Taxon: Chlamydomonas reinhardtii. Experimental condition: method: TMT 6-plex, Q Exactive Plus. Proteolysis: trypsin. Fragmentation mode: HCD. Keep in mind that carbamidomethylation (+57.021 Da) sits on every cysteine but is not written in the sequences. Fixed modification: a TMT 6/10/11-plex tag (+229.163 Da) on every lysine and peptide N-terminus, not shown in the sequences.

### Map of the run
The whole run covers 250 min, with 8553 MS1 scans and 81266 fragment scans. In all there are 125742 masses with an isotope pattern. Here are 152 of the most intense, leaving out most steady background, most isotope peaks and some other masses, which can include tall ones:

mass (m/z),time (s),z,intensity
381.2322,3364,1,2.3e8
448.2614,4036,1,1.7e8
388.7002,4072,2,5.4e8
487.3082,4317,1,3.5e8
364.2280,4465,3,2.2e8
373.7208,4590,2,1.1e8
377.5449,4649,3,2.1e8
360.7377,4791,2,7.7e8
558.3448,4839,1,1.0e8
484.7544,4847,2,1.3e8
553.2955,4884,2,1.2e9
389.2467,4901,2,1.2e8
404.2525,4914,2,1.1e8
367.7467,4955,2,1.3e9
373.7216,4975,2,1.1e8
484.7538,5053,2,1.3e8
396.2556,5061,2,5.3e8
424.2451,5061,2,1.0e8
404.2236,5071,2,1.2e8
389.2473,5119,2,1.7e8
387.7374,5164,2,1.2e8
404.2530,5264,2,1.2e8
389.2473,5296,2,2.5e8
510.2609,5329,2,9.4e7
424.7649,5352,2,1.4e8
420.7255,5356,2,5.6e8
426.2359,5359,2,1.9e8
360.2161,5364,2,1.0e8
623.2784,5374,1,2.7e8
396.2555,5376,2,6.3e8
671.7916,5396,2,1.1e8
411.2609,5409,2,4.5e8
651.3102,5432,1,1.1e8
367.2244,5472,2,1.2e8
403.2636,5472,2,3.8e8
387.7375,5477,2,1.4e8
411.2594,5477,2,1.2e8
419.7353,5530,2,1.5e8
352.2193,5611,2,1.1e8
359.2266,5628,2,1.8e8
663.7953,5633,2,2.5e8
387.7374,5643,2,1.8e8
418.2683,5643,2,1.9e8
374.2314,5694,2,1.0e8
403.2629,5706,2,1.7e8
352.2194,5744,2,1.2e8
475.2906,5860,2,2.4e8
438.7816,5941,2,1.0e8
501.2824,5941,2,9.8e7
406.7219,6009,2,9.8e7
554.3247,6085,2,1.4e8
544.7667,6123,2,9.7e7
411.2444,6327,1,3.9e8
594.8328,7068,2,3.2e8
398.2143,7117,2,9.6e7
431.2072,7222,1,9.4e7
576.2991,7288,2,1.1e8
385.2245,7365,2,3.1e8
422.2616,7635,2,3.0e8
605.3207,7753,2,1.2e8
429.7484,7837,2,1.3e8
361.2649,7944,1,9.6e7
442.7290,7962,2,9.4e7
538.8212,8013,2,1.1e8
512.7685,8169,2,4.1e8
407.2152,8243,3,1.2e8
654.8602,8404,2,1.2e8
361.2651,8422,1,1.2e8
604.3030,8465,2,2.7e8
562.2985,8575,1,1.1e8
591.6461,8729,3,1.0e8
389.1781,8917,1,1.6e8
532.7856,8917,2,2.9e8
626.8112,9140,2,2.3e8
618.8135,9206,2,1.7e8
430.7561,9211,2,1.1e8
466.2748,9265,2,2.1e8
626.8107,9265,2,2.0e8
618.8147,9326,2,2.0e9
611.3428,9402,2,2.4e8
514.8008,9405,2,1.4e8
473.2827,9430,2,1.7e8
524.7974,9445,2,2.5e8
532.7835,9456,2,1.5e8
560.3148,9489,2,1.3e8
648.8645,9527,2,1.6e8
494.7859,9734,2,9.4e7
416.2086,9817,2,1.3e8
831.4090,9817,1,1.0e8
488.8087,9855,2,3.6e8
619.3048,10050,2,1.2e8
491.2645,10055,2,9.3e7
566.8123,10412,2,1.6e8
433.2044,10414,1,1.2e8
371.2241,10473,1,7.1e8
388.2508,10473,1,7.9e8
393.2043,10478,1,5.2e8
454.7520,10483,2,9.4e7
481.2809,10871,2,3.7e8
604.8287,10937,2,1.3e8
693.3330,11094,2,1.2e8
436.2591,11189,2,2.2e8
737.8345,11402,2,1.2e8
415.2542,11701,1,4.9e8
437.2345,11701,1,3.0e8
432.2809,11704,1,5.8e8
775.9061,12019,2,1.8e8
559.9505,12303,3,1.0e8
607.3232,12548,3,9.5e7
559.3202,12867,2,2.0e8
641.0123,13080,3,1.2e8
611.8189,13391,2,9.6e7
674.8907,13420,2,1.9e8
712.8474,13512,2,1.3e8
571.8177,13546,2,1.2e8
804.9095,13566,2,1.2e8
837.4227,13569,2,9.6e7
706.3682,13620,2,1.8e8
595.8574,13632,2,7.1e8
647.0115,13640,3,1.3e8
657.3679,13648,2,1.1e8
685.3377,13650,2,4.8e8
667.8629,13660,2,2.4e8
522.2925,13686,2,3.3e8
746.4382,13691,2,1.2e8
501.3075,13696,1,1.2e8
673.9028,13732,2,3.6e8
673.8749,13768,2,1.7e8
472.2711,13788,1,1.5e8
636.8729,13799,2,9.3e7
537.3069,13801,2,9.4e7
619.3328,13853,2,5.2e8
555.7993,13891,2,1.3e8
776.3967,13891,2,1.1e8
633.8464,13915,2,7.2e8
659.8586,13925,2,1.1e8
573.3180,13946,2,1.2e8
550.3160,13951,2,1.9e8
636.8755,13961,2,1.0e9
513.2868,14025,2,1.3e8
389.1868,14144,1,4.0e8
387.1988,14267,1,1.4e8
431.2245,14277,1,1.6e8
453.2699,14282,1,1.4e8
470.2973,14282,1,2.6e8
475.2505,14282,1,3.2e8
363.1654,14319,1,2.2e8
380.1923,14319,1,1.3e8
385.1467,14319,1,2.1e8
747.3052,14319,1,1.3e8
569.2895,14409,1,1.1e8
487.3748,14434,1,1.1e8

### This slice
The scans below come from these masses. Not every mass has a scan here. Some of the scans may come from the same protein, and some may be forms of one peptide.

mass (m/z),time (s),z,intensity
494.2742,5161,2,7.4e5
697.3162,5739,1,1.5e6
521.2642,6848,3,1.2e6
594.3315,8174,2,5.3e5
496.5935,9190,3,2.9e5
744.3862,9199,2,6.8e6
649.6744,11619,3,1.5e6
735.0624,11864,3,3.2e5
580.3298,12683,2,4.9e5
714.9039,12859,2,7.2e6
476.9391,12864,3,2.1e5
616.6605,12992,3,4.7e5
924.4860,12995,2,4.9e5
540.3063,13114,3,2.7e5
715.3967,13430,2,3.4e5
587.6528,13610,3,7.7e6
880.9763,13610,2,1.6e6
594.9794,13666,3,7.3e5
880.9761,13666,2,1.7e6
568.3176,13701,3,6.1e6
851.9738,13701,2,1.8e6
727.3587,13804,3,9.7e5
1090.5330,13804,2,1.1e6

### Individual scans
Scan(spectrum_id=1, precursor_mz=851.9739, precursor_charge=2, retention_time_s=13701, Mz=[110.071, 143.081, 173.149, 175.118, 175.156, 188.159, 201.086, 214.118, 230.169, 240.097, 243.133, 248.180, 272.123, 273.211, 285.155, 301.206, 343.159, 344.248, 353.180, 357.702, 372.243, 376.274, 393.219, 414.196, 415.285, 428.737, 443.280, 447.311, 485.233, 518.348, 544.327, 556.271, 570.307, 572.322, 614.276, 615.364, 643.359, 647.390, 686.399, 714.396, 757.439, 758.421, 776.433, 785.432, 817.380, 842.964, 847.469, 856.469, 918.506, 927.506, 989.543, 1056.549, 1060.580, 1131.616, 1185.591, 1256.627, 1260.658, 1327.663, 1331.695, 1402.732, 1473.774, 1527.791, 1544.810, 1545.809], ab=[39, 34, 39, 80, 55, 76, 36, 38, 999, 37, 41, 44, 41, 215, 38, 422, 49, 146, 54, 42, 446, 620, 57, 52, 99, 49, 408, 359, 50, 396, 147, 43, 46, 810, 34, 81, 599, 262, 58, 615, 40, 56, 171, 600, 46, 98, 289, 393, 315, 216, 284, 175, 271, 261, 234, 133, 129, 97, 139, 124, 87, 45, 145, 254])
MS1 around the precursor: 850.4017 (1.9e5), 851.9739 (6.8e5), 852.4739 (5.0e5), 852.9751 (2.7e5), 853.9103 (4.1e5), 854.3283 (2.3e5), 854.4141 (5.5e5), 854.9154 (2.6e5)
Top hit: AAAEAAAAAEEAAK
Assignment confidence: high, 99%
Alternatives: none found
Source protein: Protein kinase domain-containing protein (CHLRE_03g164250v5, A0A2K3DWM0)
Marked peaks:
376.27	y1+ +K
447.31	y2+ +A
518.35	y3+ +A
647.39	y4+ +E
776.43	y5+ +E
847.47	y6+ +A
918.51	y7+ +A
989.54	y8+ +A
1060.58	y9+ +A
1131.62	y10+ +A
1260.66	y11+ +E
1331.70	y12+ +A
1402.73	y13+ +A
301.21	b1+ +A
372.24	b2+ +A
443.28	b3+ +A
572.32	b4+ +E
643.36	b5+ +A
714.40	b6+ +A
785.43	b7+ +A
856.47	b8+ +A
927.51	b9+ +A
1056.55	b10+ +E
1185.59	b11+ +E
1256.63	b12+ +A
1327.66	b13+ +A
758.42	y5-H2O+
273.21	a1+
344.25	a2+
415.29	a3+
544.33	a4+
615.36	a5+
686.40	a6+
757.44	a7+
842.96	precursor-H2O++
143.08	AA internal
201.09	AE internal
214.12	AAA internal
272.12	AAE internal
285.16	AAAA internal
343.16	AAEA internal
230.17	tag ion

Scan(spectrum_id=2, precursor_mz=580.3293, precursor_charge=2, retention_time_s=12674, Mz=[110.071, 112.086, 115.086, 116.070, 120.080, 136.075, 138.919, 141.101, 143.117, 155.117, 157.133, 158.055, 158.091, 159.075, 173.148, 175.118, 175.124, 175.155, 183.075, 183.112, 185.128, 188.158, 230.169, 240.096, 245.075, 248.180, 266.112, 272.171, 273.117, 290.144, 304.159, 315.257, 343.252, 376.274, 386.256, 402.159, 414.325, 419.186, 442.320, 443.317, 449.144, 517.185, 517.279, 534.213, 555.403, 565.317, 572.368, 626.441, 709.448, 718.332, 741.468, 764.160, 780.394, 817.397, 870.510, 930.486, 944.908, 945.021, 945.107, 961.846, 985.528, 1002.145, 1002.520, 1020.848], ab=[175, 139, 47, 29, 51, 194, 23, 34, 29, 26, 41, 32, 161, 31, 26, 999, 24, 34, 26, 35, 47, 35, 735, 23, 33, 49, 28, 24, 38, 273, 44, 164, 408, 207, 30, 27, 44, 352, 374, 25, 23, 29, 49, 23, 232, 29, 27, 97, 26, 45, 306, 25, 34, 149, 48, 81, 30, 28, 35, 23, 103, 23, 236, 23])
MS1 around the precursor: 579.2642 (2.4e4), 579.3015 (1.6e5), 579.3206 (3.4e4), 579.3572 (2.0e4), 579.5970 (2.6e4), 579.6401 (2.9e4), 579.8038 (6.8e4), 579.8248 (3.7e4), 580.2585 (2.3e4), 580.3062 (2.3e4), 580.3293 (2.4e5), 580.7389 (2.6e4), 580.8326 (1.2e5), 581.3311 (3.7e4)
Top hit: LVIADEDR
Assignment confidence: high, 99%
Alternatives: none found
Source protein: Bardet-biedl syndrome 1 protein (BBS1, A0ABF7PHF7)
Marked peaks:
175.12	y1+ +R
290.14	y2+ +D
419.19	y3+ +E
534.21	y4+ +D
718.33	y6+ +IA
817.40	y7+ +V
343.25	b1+ +L
442.32	b2+ +V
555.40	b3+ +I
626.44	b4+ +A
741.47	b5+ +D
870.51	b6+ +E
985.53	b7+ +D
158.09	y1-NH3+
273.12	y2-NH3+
402.16	y3-NH3+
517.19	y4-NH3+
315.26	a1+
414.33	a2+
157.13	IA-CO internal
185.13	IA internal
245.08	DE internal
112.09	imm(R-NH3)
230.17	tag ion

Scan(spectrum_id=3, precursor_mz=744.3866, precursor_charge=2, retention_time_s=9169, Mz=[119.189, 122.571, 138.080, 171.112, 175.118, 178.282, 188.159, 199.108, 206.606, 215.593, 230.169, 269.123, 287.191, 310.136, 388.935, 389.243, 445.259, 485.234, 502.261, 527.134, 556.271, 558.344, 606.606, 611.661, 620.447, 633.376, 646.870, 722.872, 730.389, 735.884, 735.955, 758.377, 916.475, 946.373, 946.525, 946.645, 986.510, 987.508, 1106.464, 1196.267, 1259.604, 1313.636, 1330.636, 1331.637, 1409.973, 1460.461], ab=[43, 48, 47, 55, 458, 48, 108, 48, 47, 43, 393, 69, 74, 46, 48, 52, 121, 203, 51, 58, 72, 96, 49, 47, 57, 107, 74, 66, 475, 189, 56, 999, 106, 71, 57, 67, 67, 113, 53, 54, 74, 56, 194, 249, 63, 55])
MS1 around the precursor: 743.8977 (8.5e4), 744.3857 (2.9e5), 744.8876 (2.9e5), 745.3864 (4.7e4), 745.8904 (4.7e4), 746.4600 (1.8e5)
Top hit: GTGLGDGQAPTER
Assignment confidence: high, 98%
Alternatives: none found
Source protein: Protein kinase domain-containing protein (CHLRE_03g164250v5, A0A2K3DWM0)
Marked peaks:
175.12	y1+ +R
502.26	y4+ +PTE
758.38	y7+ +GQA
287.19	b1+ +G
445.26	b3+ +TG
558.34	b4+ +L
730.39	b6+ +GD
986.51	b9+ +GQA
1313.64	b12+ +PTE
485.23	y4-NH3+
556.27	y5-NH3+
171.11	GL internal
199.11	PT internal
230.17	tag ion

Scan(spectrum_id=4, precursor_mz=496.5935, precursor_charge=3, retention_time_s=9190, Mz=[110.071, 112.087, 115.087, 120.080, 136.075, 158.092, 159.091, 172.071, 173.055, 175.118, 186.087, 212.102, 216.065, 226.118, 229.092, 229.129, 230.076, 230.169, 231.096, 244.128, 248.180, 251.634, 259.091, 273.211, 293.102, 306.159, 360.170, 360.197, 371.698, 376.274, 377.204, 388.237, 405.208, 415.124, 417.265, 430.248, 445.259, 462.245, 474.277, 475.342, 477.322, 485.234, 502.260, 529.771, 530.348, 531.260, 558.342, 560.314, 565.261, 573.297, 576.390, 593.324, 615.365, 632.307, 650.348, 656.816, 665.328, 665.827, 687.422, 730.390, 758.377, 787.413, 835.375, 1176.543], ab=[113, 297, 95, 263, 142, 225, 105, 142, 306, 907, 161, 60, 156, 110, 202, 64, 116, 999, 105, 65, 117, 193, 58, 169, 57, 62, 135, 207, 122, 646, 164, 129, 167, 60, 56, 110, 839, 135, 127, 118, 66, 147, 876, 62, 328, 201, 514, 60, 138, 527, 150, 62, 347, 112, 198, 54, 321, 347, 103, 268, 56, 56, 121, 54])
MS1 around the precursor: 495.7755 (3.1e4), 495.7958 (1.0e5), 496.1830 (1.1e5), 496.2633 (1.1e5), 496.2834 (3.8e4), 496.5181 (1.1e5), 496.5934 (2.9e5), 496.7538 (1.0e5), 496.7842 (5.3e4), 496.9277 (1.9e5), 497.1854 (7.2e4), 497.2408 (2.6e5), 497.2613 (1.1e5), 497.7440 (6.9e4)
Same neutral mass as scan 3, at another charge and at about the same time. Recurring here: scan 3's b3+, b4+, b6+, y1+, y4+ and y7+.
Top hit: GTGLGDGQAPTER
Assignment confidence: high, 99%
Alternatives: none found
Source protein: Protein kinase domain-containing protein (CHLRE_03g164250v5, A0A2K3DWM0)
Marked peaks:
175.12	y1+ +R
405.21	y3+ +TE
502.26	y4+ +P
251.63	y4++
573.30	y5+ +A
758.38	y7+ +GQ
388.24	b2+ +GT
445.26	b3+ +G
558.34	b4+ +L
615.37	b5+ +G
730.39	b6+ +D
787.41	b7+ +G
158.09	y1-NH3+
485.23	y4-NH3+
417.27	a3+
530.35	a4+
230.08	GDG internal
112.09	imm(R-NH3)
230.17	tag ion

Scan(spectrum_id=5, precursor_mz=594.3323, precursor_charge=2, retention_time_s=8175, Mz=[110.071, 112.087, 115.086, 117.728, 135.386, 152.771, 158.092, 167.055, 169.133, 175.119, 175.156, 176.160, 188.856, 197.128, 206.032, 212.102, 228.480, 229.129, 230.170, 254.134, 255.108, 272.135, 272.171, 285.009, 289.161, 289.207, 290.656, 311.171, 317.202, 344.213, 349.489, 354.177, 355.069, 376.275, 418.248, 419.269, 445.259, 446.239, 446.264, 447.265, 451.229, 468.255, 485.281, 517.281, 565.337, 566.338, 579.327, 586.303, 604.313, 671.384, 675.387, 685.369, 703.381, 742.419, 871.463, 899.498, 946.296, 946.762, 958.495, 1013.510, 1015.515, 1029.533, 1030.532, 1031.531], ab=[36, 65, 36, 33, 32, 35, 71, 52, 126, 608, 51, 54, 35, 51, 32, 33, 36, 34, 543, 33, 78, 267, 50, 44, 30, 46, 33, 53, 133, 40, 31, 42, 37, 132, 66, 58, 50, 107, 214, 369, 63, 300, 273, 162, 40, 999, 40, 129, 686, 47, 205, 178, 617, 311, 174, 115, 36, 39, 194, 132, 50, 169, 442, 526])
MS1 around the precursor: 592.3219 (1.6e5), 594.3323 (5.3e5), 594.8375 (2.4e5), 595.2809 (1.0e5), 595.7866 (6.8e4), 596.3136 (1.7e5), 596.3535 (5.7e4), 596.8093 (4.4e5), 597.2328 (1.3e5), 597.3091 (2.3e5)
Top hit: SEASVPVNR
Assignment confidence: high, 99%
Alternatives: none found
Source protein: Uncharacterized protein (CHLRE_07g356050v5, A0A2K3DLM3)
Marked peaks:
175.12	y1+ +R
289.16	y2+ +N
485.28	y4+ +PV
671.38	y6+ +SV
742.42	y7+ +A
871.46	y8+ +E
317.20	b1+ +S
446.24	b2+ +E
517.28	b3+ +A
604.31	b4+ +S
703.38	b5+ +V
899.50	b7+ +PV
158.09	y1-NH3+
272.14	y2-NH3+
468.26	y4-NH3+
586.30	b4-H2O+
685.37	b5-H2O+
289.21	a1+
418.25	a2+
675.39	a5+
169.13	VP-CO internal
197.13	VP internal
311.17	PVN internal
112.09	imm(R-NH3)
230.17	tag ion

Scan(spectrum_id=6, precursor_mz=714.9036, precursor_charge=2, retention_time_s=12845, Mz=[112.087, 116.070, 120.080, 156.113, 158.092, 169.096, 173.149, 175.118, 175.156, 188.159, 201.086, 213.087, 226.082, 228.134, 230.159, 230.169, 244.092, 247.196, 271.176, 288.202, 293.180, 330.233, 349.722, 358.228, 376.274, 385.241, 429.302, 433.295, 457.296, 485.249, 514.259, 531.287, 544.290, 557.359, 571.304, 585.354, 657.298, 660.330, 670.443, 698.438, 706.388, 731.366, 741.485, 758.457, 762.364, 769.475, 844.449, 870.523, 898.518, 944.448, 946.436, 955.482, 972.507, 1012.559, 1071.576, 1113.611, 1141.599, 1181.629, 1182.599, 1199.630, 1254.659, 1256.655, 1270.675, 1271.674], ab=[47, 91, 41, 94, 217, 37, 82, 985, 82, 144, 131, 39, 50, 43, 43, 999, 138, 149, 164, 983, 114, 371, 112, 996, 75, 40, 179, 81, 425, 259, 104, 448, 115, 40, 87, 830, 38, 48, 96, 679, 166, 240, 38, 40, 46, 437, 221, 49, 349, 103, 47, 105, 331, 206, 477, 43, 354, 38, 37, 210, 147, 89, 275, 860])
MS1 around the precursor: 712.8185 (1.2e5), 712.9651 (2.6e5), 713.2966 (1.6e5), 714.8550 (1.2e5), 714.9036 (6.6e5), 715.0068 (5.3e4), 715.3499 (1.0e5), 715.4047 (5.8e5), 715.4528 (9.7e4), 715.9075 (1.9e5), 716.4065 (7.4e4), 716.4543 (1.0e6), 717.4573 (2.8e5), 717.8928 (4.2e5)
Top hit: QVQLAENEIR
Assignment confidence: high, 99%
Alternatives: none found
Source protein: Serine/threonine-protein phosphatase (CHLRE_06g292550v5, Q9XGU3)
Marked peaks:
175.12	y1+ +R
288.20	y2+ +I
531.29	y4+ +NE
660.33	y5+ +E
731.37	y6+ +A
844.45	y7+ +L
972.51	y8+ +Q
1071.58	y9+ +V
358.23	b1+ +Q
457.30	b2+ +V
585.35	b3+ +Q
698.44	b4+ +L
769.48	b5+ +A
898.52	b6+ +E
1012.56	b7+ +N
1141.60	b8+ +E
158.09	y1-NH3+
271.18	y2-NH3+
514.26	y4-NH3+
955.48	y8-NH3+
330.23	a1+
429.30	a2+
557.36	a3+
670.44	a4+
870.52	a6+
1113.61	a8+
706.39	precursor-NH3++
201.09	AE internal
226.08	EN-H2O internal
228.13	VQ internal
244.09	EN internal
112.09	imm(R-NH3)
230.17	tag ion

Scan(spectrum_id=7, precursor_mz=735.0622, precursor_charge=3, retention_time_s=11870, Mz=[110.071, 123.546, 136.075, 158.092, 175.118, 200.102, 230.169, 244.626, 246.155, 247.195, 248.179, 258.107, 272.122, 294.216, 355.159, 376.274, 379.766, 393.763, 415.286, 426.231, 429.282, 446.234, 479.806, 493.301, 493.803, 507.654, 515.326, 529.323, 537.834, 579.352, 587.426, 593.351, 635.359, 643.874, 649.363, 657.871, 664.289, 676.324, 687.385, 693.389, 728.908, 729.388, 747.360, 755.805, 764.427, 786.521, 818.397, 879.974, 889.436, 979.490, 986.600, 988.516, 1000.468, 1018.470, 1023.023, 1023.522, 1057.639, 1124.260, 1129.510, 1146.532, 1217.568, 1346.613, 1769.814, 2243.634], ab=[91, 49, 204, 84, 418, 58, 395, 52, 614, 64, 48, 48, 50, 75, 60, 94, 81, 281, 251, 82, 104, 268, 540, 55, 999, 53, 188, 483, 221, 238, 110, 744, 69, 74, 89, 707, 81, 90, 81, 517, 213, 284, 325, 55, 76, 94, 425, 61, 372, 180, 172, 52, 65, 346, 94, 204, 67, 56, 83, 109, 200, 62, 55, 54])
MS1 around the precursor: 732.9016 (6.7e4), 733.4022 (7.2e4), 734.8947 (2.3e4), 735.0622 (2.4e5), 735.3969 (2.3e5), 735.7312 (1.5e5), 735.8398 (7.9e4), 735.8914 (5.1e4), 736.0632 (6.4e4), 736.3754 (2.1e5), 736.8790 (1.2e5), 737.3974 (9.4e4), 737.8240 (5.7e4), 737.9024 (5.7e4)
Top hit: KAQAEAQEAAATEAEAR
Assignment confidence: high, 99%
Alternatives: none found
Source protein: Protein kinase domain-containing protein (CHLRE_03g164250v5, A0A2K3DWM0)
Marked peaks:
175.12	y1+ +R
246.16	y2+ +A
446.23	y4+ +AE
676.32	y6+ +TE
747.36	y7+ +A
818.40	y8+ +A
889.44	y9+ +A
1018.47	y10+ +E
1146.53	y11+ +Q
1217.57	y12+ +A
1346.61	y13+ +E
587.43	b1+ +K
294.22	b1++
786.52	b3+ +AQ
393.76	b3++
429.28	b4++ +A
986.60	b5+ +E
493.80	b5++
1057.64	b6+ +A
529.32	b6++
593.35	b7++ +Q
657.87	b8++ +E
693.39	b9++ +A
728.91	b10++ +A
764.43	b11++ +A
158.09	y1-NH3+
1000.47	y10-H2O+
1129.51	y11-NH3+
649.36	b8-NH3++
729.39	precursor-NH3+++
200.10	AQ internal
258.11	QE internal
272.12	AEA internal
230.17	tag ion

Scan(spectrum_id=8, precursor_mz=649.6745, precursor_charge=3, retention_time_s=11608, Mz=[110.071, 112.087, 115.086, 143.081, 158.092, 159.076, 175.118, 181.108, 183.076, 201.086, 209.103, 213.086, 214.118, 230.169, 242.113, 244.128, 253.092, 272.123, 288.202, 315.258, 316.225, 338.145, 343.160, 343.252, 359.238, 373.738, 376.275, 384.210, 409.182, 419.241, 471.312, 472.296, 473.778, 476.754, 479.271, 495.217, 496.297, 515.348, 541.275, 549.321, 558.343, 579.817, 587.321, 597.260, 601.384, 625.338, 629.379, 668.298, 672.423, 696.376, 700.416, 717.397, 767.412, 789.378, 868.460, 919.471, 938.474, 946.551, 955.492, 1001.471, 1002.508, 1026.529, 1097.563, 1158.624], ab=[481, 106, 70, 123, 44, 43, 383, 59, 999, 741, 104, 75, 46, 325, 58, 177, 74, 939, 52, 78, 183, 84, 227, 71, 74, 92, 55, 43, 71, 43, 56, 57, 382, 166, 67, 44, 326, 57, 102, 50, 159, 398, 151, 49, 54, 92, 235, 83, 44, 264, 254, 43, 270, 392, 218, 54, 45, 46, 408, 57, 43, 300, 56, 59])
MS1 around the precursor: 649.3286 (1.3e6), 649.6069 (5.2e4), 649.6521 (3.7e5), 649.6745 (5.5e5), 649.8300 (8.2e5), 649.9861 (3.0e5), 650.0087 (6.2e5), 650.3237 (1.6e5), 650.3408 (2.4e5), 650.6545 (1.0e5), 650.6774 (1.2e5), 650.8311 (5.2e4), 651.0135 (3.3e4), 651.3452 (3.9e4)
Top hit: IEDSDPDAEDVKR
Assignment confidence: high, 99%
Alternatives: none found
Source protein: Protein kinase domain-containing protein (CHLRE_03g164250v5, A0A2K3DWM0)
Marked peaks:
175.12	y1+ +R
316.23	y3++ +VK
373.74	y4++ +D
946.55	y6+ +AE
473.78	y6++
1158.62	y8+ +PD
579.82	y8++
343.25	b1+ +I
472.30	b2+ +E
587.32	b3+ +D
789.38	b5+ +SD
158.09	y1-NH3+
515.35	y2-NH3+
315.26	a1+
112.09	imm(R-NH3)
230.17	tag ion

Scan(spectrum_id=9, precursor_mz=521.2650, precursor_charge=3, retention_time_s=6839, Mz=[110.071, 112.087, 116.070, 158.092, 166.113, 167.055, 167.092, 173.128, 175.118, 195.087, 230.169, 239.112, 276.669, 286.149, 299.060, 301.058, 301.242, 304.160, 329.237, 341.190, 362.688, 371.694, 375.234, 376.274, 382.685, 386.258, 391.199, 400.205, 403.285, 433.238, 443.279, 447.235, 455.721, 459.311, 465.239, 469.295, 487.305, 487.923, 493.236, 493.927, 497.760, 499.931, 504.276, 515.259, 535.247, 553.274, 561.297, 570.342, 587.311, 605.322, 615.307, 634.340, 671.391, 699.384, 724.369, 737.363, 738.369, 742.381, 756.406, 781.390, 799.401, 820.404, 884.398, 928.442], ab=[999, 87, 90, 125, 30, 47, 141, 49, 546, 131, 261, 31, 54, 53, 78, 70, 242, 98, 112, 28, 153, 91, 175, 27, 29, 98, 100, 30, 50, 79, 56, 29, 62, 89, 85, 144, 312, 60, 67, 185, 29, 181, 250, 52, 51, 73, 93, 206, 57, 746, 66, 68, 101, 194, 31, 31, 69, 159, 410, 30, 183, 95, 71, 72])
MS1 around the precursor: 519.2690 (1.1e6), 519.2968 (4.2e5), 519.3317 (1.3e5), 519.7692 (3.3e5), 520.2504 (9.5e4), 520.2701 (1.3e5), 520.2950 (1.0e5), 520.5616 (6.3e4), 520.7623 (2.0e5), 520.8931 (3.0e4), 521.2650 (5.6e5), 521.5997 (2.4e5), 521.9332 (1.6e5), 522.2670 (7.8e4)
Top hit: VGTM[Oxidation]EGHTETVR
Assignment confidence: high, 99%
Alternatives: none found
Source protein: Uncharacterized protein (CHLRE_08g382620v5, A0A2K3DI66)
Marked peaks:
175.12	y1+ +R
375.23	y3+ +TV
504.28	y4+ +E
605.32	y5+ +T
742.38	y6+ +H
371.69	y6++
799.40	y7+ +G
400.21	y7++
928.44	y8+ +E
329.24	b1+ +V
386.26	b2+ +G
487.31	b3+ +T
634.34	b4+ +M[Oxidation]
820.40	b6+ +EG
158.09	y1-NH3+
587.31	y5-H2O+
724.37	y6-H2O+
362.69	y6-H2O++
781.39	y7-H2O+
391.20	y7-H2O++
455.72	y8-H2O++
469.30	b3-H2O+
570.34	b4-CH4SO+
699.38	b5-CH4SO+
756.41	b6-CH4SO+
301.24	a1+
459.31	a3+
499.93	precursor-CH4SO+++
515.26	precursor-H2O+++
167.09	GH-CO internal
195.09	GH internal
239.11	HT internal
110.07	imm(H)
112.09	imm(R-NH3)
230.17	tag ion

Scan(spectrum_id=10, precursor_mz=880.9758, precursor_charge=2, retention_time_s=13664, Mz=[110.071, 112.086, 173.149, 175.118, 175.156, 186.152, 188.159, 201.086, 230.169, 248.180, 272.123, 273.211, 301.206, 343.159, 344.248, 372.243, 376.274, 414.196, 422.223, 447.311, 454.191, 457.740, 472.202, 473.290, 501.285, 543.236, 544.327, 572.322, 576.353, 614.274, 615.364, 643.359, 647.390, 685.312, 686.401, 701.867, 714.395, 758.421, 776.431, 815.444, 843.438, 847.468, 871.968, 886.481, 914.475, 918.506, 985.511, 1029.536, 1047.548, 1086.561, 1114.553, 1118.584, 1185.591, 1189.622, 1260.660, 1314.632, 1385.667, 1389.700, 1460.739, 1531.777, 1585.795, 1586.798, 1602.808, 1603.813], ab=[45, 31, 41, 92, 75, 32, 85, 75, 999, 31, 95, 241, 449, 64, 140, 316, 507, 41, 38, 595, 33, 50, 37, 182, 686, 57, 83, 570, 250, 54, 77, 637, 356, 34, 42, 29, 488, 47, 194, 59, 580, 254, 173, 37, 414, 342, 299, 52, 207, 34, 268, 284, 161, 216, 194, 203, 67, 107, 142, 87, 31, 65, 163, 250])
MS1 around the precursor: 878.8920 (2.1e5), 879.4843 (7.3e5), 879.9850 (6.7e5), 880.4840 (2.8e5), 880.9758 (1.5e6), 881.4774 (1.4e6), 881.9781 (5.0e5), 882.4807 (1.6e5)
Top hit: AAEAAAEAAEAEAK
Assignment confidence: high, 99%
Alternatives: none found
Source protein: Protein kinase domain-containing protein (CHLRE_03g164250v5, A0A2K3DWM0)
Marked peaks:
376.27	y1+ +K
447.31	y2+ +A
576.35	y3+ +E
647.39	y4+ +A
776.43	y5+ +E
847.47	y6+ +A
918.51	y7+ +A
1047.55	y8+ +E
1118.58	y9+ +A
1189.62	y10+ +A
1260.66	y11+ +A
1389.70	y12+ +E
1460.74	y13+ +A
301.21	b1+ +A
372.24	b2+ +A
501.29	b3+ +E
572.32	b4+ +A
643.36	b5+ +A
714.40	b6+ +A
843.44	b7+ +E
914.48	b8+ +A
985.51	b9+ +A
1114.55	b10+ +E
1185.59	b11+ +A
1314.63	b12+ +E
1385.67	b13+ +A
758.42	y5-H2O+
1029.54	y8-H2O+
273.21	a1+
344.25	a2+
473.29	a3+
544.33	a4+
615.36	a5+
686.40	a6+
815.44	a7+
886.48	a8+
1086.56	a10+
871.97	precursor-H2O++
201.09	AE internal
272.12	AEA internal
343.16	AEAA internal
230.17	tag ion

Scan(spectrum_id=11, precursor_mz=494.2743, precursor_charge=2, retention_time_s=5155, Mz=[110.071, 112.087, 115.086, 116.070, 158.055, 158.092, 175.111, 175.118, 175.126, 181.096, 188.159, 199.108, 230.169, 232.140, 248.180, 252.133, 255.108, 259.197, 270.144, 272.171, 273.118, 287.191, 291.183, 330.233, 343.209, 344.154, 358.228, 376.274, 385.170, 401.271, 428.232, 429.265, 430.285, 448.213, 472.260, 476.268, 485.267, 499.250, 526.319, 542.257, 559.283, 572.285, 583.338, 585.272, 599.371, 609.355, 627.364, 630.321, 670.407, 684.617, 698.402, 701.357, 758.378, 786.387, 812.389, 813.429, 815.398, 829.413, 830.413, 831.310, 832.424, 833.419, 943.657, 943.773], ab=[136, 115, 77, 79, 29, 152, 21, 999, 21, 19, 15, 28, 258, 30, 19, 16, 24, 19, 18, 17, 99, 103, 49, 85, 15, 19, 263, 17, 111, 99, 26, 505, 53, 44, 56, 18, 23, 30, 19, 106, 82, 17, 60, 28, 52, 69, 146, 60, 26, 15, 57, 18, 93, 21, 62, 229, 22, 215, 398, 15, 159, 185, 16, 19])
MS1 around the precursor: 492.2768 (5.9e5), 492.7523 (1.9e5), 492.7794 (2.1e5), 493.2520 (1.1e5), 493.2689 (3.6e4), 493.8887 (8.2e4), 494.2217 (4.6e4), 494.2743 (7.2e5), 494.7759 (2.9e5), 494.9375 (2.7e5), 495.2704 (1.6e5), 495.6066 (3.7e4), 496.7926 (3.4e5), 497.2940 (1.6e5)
Top hit: GAAPTADR
Assignment confidence: high, 99%
Alternatives: none found
Source protein: Uncharacterized protein (CHLRE_14g631850v5, A0A2K3CYR9)
Marked peaks:
175.12	y1+ +R
559.28	y5+
630.32	y6+ +A
701.36	y7+ +A
287.19	b1+ +G
358.23	b2+ +A
429.27	b3+ +A
526.32	b4+ +P
627.36	b5+ +T
698.40	b6+ +A
813.43	b7+ +D
158.09	y1-NH3+
273.12	y2-NH3+
344.15	y3-NH3+
542.26	y5-NH3+
609.36	b5-H2O+
259.20	a1+
330.23	a2+
401.27	a3+
599.37	a5+
670.41	a6+
485.27	precursor-H2O++
181.10	PT-H2O internal
199.11	PT internal
252.13	APT-H2O internal
270.14	APT internal
385.17	PTAD internal
112.09	imm(R-NH3)
230.17	tag ion

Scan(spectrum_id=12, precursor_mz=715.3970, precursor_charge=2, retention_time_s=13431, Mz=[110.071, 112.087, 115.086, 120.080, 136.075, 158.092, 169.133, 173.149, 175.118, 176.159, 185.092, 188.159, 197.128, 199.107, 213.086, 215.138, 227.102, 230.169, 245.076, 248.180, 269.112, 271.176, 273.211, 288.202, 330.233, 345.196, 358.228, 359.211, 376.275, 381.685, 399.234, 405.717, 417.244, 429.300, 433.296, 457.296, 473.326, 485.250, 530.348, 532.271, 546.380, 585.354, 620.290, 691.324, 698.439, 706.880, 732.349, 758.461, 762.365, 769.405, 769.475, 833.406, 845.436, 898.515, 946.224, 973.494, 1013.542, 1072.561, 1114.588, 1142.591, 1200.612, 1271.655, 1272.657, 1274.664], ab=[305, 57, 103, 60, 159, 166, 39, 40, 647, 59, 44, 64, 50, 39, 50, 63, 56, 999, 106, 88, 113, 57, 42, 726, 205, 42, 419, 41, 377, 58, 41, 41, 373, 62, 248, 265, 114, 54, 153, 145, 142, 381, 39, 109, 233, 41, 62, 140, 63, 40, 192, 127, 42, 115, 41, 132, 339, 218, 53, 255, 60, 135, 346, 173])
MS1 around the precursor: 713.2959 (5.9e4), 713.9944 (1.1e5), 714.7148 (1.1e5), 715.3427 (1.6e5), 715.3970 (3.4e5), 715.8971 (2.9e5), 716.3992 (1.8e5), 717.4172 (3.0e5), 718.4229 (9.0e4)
Against scan 6, the neutral mass is about 0.99 Da heavier. The peaks in common include that scan's b1+, b2+, b3+, b4+, b5+, b6+, y1+ and y2+. Shifted by that mass: that scan's b7+ to 1013.54, b8+ to 1142.59, y4+ to 532.27, y6+ to 732.35, y7+ to 845.44.
Top hit: QVQLAEN[Deamidated]EIR
Assignment confidence: high, 99%
Alternatives: none found
Source protein: Serine/threonine-protein phosphatase (CHLRE_06g292550v5, Q9XGU3)
Marked peaks:
175.12	y1+ +R
288.20	y2+ +I
417.24	y3+ +E
532.27	y4+ +N[Deamidated]
732.35	y6+ +AE
845.44	y7+ +L
973.49	y8+ +Q
1072.56	y9+ +V
358.23	b1+ +Q
457.30	b2+ +V
585.35	b3+ +Q
698.44	b4+ +L
769.48	b5+ +A
898.52	b6+ +E
1013.54	b7+ +N[Deamidated]
1142.59	b8+ +E
158.09	y1-NH3+
271.18	y2-NH3+
399.23	y3-H2O+
330.23	a1+
429.30	a2+
1114.59	a8+
706.88	precursor-NH3++
245.08	EN[Deamidated] internal
112.09	imm(R-NH3)
230.17	tag ion

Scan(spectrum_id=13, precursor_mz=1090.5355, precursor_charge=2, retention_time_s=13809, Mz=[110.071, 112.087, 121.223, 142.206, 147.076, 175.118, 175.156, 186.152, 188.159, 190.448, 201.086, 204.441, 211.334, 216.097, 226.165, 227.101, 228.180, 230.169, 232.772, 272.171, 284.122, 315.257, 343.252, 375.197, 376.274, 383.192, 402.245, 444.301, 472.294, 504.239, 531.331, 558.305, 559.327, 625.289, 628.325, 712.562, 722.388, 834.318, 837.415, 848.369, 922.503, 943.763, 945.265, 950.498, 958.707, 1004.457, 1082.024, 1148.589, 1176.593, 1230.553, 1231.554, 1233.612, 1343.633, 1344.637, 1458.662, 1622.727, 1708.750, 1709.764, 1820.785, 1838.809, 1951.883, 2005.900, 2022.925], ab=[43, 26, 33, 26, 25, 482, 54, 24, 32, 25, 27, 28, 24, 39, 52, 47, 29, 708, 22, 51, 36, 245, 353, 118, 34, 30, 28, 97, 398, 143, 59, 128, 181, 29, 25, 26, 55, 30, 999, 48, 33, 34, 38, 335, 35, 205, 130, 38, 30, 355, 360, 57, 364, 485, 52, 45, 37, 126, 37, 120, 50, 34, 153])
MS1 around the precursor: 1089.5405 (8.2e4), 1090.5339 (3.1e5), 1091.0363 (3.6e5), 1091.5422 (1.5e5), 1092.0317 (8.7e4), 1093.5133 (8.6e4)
Top hit: LESYDLPEGVSQEEAER
Assignment confidence: high, 99%
Alternatives: none found
Source protein: Protein kinase domain-containing protein (CHLRE_03g164250v5, A0A2K3DWM0)
Marked peaks:
175.12	y1+ +R
375.20	y3+ +AE
504.24	y4+ +E
848.37	y7+ +SQE
1004.46	y9+ +GV
1230.55	y11+ +PE
1343.63	y12+ +L
1458.66	y13+ +D
1708.75	y15+ +SY
343.25	b1+ +L
472.29	b2+ +E
559.33	b3+ +S
722.39	b4+ +Y
837.42	b5+ +D
950.50	b6+ +L
1176.59	b8+ +PE
1233.61	b9+ +G
1820.79	y16-NH3+
315.26	a1+
444.30	a2+
531.33	a3+
922.50	a6+
201.09	EA internal
216.10	SQ internal
227.10	PE internal
284.12	PEG internal
383.19	PEGV internal
112.09	imm(R-NH3)
230.17	tag ion
1231.55	y11+ M+1
1344.64	y12+ M+1

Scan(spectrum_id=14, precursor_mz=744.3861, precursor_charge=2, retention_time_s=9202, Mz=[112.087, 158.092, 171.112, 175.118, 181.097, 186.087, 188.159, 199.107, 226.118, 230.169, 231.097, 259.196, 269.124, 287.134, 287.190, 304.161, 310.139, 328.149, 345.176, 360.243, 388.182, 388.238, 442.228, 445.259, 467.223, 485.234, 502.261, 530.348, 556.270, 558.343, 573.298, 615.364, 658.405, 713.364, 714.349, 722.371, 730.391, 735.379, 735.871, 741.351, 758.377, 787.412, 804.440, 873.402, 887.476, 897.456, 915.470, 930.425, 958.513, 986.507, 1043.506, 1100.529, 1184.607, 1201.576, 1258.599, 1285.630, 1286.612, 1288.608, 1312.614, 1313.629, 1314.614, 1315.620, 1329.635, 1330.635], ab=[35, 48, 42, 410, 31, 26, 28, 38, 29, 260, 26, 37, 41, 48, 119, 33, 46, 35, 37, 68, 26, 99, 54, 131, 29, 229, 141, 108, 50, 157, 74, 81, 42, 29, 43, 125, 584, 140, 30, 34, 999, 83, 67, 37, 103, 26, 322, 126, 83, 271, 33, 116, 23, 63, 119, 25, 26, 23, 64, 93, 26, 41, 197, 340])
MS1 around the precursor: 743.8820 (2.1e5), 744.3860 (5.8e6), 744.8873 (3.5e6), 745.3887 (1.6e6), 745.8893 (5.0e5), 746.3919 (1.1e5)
Same precursor as scan 3. Recurring here: scan 3's b1+, b3+, b4+, b6+, b9+, y1+, y4+ and y7+.
Top hit: GTGLGDGQAPTER
Assignment confidence: high, 99%
Alternatives: none found
Source protein: Protein kinase domain-containing protein (CHLRE_03g164250v5, A0A2K3DWM0)
Marked peaks:
175.12	y1+ +R
304.16	y2+ +E
502.26	y4+ +PT
573.30	y5+ +A
758.38	y7+ +GQ
873.40	y8+ +D
930.43	y9+ +G
1043.51	y10+ +L
1100.53	y11+ +G
1201.58	y12+ +T
287.19	b1+ +G
388.24	b2+ +T
445.26	b3+ +G
558.34	b4+ +L
615.36	b5+ +G
730.39	b6+ +D
787.41	b7+ +G
915.47	b8+ +Q
986.51	b9+ +A
1184.61	b11+ +PT
158.09	y1-NH3+
287.13	y2-NH3+
388.18	y3-NH3+
485.23	y4-NH3+
556.27	y5-NH3+
741.35	y7-NH3+
897.46	b8-H2O+
259.20	a1+
360.24	a2+
530.35	a4+
887.48	a8+
958.51	a9+
735.38	precursor-H2O++
735.87	precursor-NH3++
171.11	GL internal
181.10	PT-H2O internal
186.09	GQ internal
199.11	PT internal
231.10	TE internal
310.14	PTE-H2O internal
328.15	PTE internal
112.09	imm(R-NH3)
230.17	tag ion

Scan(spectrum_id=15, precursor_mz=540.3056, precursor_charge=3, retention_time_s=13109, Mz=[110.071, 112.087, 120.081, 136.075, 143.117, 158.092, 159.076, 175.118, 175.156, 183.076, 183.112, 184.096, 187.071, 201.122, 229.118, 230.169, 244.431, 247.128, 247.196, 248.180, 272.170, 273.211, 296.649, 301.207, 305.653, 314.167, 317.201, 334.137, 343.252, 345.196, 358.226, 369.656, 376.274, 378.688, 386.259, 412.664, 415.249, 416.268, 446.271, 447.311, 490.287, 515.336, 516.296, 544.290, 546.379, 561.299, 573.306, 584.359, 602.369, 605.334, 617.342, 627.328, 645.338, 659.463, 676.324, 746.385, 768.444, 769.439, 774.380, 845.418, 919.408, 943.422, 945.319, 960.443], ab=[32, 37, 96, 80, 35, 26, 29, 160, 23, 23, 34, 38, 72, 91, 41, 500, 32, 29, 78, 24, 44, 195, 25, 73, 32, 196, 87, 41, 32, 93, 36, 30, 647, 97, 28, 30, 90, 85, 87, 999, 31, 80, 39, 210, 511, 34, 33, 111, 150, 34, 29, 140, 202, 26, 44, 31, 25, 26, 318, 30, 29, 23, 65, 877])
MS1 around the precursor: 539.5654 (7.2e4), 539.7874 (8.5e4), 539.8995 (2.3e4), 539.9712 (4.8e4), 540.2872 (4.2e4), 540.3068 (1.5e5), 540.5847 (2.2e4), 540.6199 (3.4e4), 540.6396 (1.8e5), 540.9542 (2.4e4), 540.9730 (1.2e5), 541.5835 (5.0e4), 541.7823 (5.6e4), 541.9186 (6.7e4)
Top hit: ANETEADIVAK
Assignment confidence: high, 99%
Alternatives: none found
Source protein: tRNA (guanine(37)-N1)-methyltransferase (CHLRE_16g672041v5, A0A2K3CU03)
Marked peaks:
376.27	y1+ +K
447.31	y2+ +A
546.38	y3+ +V
659.46	y4+ +I
301.21	b1+ +A
415.25	b2+ +N
544.29	b3+ +E
645.34	b4+ +T
774.38	b5+ +E
845.42	b6+ +A
960.44	b7+ +D
627.33	b4-H2O+
943.42	b7-NH3+
273.21	a1+
516.30	a3+
617.34	a4+
746.39	a5+
159.08	AD-CO internal
187.07	AD internal
201.12	DI-CO internal
229.12	DI internal
230.17	tag ion

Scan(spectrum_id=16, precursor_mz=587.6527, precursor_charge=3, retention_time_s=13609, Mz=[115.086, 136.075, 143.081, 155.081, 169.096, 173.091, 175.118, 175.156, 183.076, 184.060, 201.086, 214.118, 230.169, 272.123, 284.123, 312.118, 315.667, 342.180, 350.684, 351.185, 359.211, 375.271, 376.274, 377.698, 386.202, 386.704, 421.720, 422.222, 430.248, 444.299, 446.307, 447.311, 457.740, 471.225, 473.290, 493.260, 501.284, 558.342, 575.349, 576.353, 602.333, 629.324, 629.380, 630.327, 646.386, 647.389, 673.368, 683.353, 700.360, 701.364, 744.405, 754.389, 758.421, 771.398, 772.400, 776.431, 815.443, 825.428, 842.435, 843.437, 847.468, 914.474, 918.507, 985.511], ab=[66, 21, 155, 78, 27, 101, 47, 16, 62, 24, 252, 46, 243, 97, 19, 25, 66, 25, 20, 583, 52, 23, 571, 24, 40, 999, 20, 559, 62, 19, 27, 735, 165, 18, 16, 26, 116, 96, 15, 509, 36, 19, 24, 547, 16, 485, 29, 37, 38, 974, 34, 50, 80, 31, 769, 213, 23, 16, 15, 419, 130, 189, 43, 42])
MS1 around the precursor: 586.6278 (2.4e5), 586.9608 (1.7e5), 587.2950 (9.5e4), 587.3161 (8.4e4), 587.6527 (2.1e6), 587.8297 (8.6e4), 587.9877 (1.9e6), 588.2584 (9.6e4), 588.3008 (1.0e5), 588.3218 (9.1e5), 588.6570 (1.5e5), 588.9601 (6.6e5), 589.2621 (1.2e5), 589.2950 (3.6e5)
Top hit: EAAEAAAAAEAEAK
Assignment confidence: high, 99%
Alternatives: none found
Source protein: Protein kinase domain-containing protein (CHLRE_03g164250v5, A0A2K3DWM0)
Marked peaks:
376.27	y1+ +K
447.31	y2+ +A
576.35	y3+ +E
647.39	y4+ +A
776.43	y5+ +E
847.47	y6+ +A
918.51	y7+ +A
359.21	b1+ +E
430.25	b2+ +A
501.28	b3+ +A
630.33	b4+ +E
701.36	b5+ +A
772.40	b6+ +A
843.44	b7+ +A
914.47	b8+ +A
985.51	b9+ +A
558.34	y3-H2O+
629.38	y4-H2O+
758.42	y5-H2O+
683.35	b5-H2O+
754.39	b6-H2O+
825.43	b7-H2O+
473.29	a3+
602.33	a4+
673.37	a5+
744.41	a6+
815.44	a7+
115.09	AA-CO internal
143.08	AA internal
173.09	AE-CO internal
183.08	AE-H2O internal
201.09	AE internal
214.12	AAA internal
272.12	AAE internal
230.17	tag ion

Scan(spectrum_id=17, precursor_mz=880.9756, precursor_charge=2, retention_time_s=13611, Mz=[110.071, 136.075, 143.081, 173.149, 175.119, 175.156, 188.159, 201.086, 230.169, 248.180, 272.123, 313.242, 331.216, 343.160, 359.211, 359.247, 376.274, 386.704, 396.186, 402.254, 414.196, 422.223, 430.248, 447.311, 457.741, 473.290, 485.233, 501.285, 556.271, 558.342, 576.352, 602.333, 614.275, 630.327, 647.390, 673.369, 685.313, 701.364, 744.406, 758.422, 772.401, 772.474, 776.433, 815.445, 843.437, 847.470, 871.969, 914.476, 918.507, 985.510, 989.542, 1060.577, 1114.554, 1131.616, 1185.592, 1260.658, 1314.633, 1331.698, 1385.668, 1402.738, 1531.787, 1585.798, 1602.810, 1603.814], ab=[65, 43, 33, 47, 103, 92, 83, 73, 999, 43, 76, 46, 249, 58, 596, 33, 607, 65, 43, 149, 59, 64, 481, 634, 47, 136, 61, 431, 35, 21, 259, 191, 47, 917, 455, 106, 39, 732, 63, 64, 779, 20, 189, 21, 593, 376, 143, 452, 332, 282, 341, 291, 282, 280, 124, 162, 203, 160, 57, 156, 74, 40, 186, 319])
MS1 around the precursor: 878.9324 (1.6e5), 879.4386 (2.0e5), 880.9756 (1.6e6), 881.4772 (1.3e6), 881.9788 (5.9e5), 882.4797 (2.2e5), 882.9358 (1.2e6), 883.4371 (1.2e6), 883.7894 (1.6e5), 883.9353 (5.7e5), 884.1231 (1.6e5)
The same neutral mass as scan 16, in a different charge state and at about the same time. Shared peaks include that scan's b9+, y1+, y2+, y3+, y4+, y5+, y6+ and y7+.
Top hit: EAAEAAAAAEAEAK
Assignment confidence: high, 99%
Alternatives: none found
Source protein: Protein kinase domain-containing protein (CHLRE_03g164250v5, A0A2K3DWM0)
Marked peaks:
376.27	y1+ +K
447.31	y2+ +A
576.35	y3+ +E
647.39	y4+ +A
776.43	y5+ +E
847.47	y6+ +A
918.51	y7+ +A
989.54	y8+ +A
1060.58	y9+ +A
1131.62	y10+ +A
1260.66	y11+ +E
1331.70	y12+ +A
1402.74	y13+ +A
359.21	b1+ +E
430.25	b2+ +A
501.29	b3+ +A
630.33	b4+ +E
701.36	b5+ +A
772.40	b6+ +A
843.44	b7+ +A
914.48	b8+ +A
985.51	b9+ +A
1114.55	b10+ +E
1185.59	b11+ +A
1314.63	b12+ +E
1385.67	b13+ +A
359.25	y1-NH3+
558.34	y3-H2O+
758.42	y5-H2O+
331.22	a1+
402.25	a2+
473.29	a3+
602.33	a4+
673.37	a5+
744.41	a6+
815.45	a7+
871.97	precursor-H2O++
143.08	AA internal
201.09	AE internal
272.12	AAE internal
343.16	AAEA internal
230.17	tag ion

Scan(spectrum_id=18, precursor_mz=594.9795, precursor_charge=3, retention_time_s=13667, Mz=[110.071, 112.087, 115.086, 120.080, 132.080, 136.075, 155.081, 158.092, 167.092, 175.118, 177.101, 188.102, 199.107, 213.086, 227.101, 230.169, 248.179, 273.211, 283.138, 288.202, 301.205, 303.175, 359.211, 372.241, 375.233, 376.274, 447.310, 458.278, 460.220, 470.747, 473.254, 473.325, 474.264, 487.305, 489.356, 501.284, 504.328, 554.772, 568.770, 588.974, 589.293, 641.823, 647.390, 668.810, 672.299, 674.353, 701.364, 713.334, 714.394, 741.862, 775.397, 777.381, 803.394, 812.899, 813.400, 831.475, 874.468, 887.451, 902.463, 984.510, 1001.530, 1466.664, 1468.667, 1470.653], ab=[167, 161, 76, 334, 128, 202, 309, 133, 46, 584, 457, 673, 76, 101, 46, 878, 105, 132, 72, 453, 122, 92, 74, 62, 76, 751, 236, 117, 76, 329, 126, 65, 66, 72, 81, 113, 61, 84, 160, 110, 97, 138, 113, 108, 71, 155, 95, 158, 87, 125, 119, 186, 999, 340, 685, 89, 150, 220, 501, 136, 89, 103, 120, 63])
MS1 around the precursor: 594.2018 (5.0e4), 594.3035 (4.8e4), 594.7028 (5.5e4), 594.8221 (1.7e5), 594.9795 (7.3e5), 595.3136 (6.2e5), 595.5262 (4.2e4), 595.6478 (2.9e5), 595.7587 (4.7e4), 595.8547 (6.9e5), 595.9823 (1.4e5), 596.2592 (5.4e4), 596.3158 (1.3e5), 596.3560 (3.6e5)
Relative to scan 10, the neutral mass is about 21.98 Da heavier. The peaks in common include scan 10's b1+, b2+, b3+, b6+, y1+, y2+ and y4+.
Top hit: AAEAAAEAAEAEAK with a sodium ion in place of a proton (+21.982 Da); the site is not settled
Assignment confidence: fairly high, 90%
Alternatives: none found
Source protein: Protein kinase domain-containing protein (CHLRE_03g164250v5, A0A2K3DWM0)
Marked peaks:
376.27	y1+ +K
447.31	y2+ +A
647.39	y4+ +AE
470.75	y7++ +AAE[Cation:Na]
641.82	y11++
741.86	y13++ +AE
301.21	b1+ +A
372.24	b2+ +A
501.28	b3+ +E
714.39	b6+ +AAA
273.21	a1+
588.97	precursor-H2O+++
230.17	tag ion

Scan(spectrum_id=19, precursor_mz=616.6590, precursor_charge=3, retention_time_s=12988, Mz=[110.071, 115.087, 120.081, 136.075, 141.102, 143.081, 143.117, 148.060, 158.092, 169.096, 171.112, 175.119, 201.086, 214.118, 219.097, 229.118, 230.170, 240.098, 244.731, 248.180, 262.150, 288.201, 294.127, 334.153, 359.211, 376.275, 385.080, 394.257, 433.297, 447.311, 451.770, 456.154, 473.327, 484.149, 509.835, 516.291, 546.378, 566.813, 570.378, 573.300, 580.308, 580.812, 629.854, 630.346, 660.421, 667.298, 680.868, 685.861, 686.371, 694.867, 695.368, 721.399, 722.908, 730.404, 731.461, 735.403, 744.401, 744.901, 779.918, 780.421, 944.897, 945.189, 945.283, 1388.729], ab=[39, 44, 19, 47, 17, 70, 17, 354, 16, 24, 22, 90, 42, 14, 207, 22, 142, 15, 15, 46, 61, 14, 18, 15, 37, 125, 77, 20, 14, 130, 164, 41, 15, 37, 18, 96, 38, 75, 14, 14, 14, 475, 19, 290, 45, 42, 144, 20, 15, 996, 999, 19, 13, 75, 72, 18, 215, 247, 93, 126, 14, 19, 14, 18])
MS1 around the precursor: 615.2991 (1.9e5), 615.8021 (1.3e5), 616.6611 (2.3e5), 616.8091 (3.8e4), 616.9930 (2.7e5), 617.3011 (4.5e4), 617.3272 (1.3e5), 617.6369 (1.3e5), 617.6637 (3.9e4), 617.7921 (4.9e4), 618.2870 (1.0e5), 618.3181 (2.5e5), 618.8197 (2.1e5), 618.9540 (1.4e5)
Top hit: EAKDEEVEVAAAE
Assignment confidence: high, 99%
Alternatives: none found
Source protein: Protein kinase domain-containing protein (CHLRE_03g164250v5, A0A2K3DWM0)
Marked peaks:
148.06	y1+ +E
219.10	y2+ +A
359.21	b1+ +E
394.26	b3++ +AK
451.77	b4++ +D
516.29	b5++ +E
580.81	b6++ +E
630.35	b7++ +V
1388.73	b8+ +E
694.87	b8++
744.40	b9++ +V
779.92	b10++ +A
201.09	y2-H2O+
685.86	b8-H2O++
115.09	AA-CO internal
143.08	AA internal
143.12	VA-CO internal
171.11	VA internal
214.12	AAA internal
229.12	EV internal
230.17	tag ion
695.37	b8++ M+1
744.90	b9++ M+1
780.42	b10++ M+1

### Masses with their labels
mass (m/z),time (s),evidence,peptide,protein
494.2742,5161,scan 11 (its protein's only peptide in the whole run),GAAPTADR,Uncharacterized protein (A0A2K3CYR9) (rests on one peptide)
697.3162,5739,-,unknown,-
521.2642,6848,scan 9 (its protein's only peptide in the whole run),VGTM[Oxidation]EGHTETVR,Uncharacterized protein (A0A2K3DI66) (rests on one peptide)
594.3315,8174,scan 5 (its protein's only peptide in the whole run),SEASVPVNR,Uncharacterized protein (A0A2K3DLM3) (rests on one peptide)
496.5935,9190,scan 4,GTGLGDGQAPTER,Protein kinase domain-containing protein (A0A2K3DWM0)
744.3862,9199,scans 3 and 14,GTGLGDGQAPTER,Protein kinase domain-containing protein (A0A2K3DWM0)
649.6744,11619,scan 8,IEDSDPDAEDVKR,Protein kinase domain-containing protein (A0A2K3DWM0)
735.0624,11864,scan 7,KAQAEAQEAAATEAEAR,Protein kinase domain-containing protein (A0A2K3DWM0)
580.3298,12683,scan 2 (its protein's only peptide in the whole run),LVIADEDR,BBS1 (rests on one peptide)
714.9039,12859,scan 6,QVQLAENEIR,Serine/threonine-protein phosphatase (Q9XGU3)
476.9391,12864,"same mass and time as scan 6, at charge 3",QVQLAENEIR,Serine/threonine-protein phosphatase (Q9XGU3)
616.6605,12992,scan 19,EAKDEEVEVAAAE,Protein kinase domain-containing protein (A0A2K3DWM0)
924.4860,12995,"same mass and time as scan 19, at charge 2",EAKDEEVEVAAAE,Protein kinase domain-containing protein (A0A2K3DWM0)
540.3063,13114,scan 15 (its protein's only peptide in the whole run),ANETEADIVAK,tRNA (guanine(37)-N1)-methyltransferase (A0A2K3CU03) (rests on one peptide)
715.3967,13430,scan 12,QVQLAEN[Deamidated]EIR,Serine/threonine-protein phosphatase (Q9XGU3)
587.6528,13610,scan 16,EAAEAAAAAEAEAK,Protein kinase domain-containing protein (A0A2K3DWM0)
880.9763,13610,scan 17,EAAEAAAAAEAEAK,Protein kinase domain-containing protein (A0A2K3DWM0)
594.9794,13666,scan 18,"AAEAAAEAAEAEAK, carrying a sodium ion in place of a proton (+21.982 Da) at an undetermined site",Protein kinase domain-containing protein (A0A2K3DWM0)
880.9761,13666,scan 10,AAEAAAEAAEAEAK,Protein kinase domain-containing protein (A0A2K3DWM0)
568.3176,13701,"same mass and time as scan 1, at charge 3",AAAEAAAAAEEAAK,Protein kinase domain-containing protein (A0A2K3DWM0)
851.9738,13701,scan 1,AAAEAAAAAEEAAK,Protein kinase domain-containing protein (A0A2K3DWM0)
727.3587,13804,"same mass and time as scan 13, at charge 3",LESYDLPEGVSQEEAER,Protein kinase domain-containing protein (A0A2K3DWM0)
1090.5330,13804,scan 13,LESYDLPEGVSQEEAER,Protein kinase domain-containing protein (A0A2K3DWM0)

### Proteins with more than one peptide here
- Scans 1, 3, 4, 7, 8, 10, 13, 14, 16, 17, 18 and 19: 8 peptides of Protein kinase domain-containing protein (CHLRE_03g164250v5, A0A2K3DWM0). These scans cover residues 54-66, 765-781, 902-915, 922-935, 942-955, 1202-1218, 1533-1545 and 2082-2094 of its 2094 residues.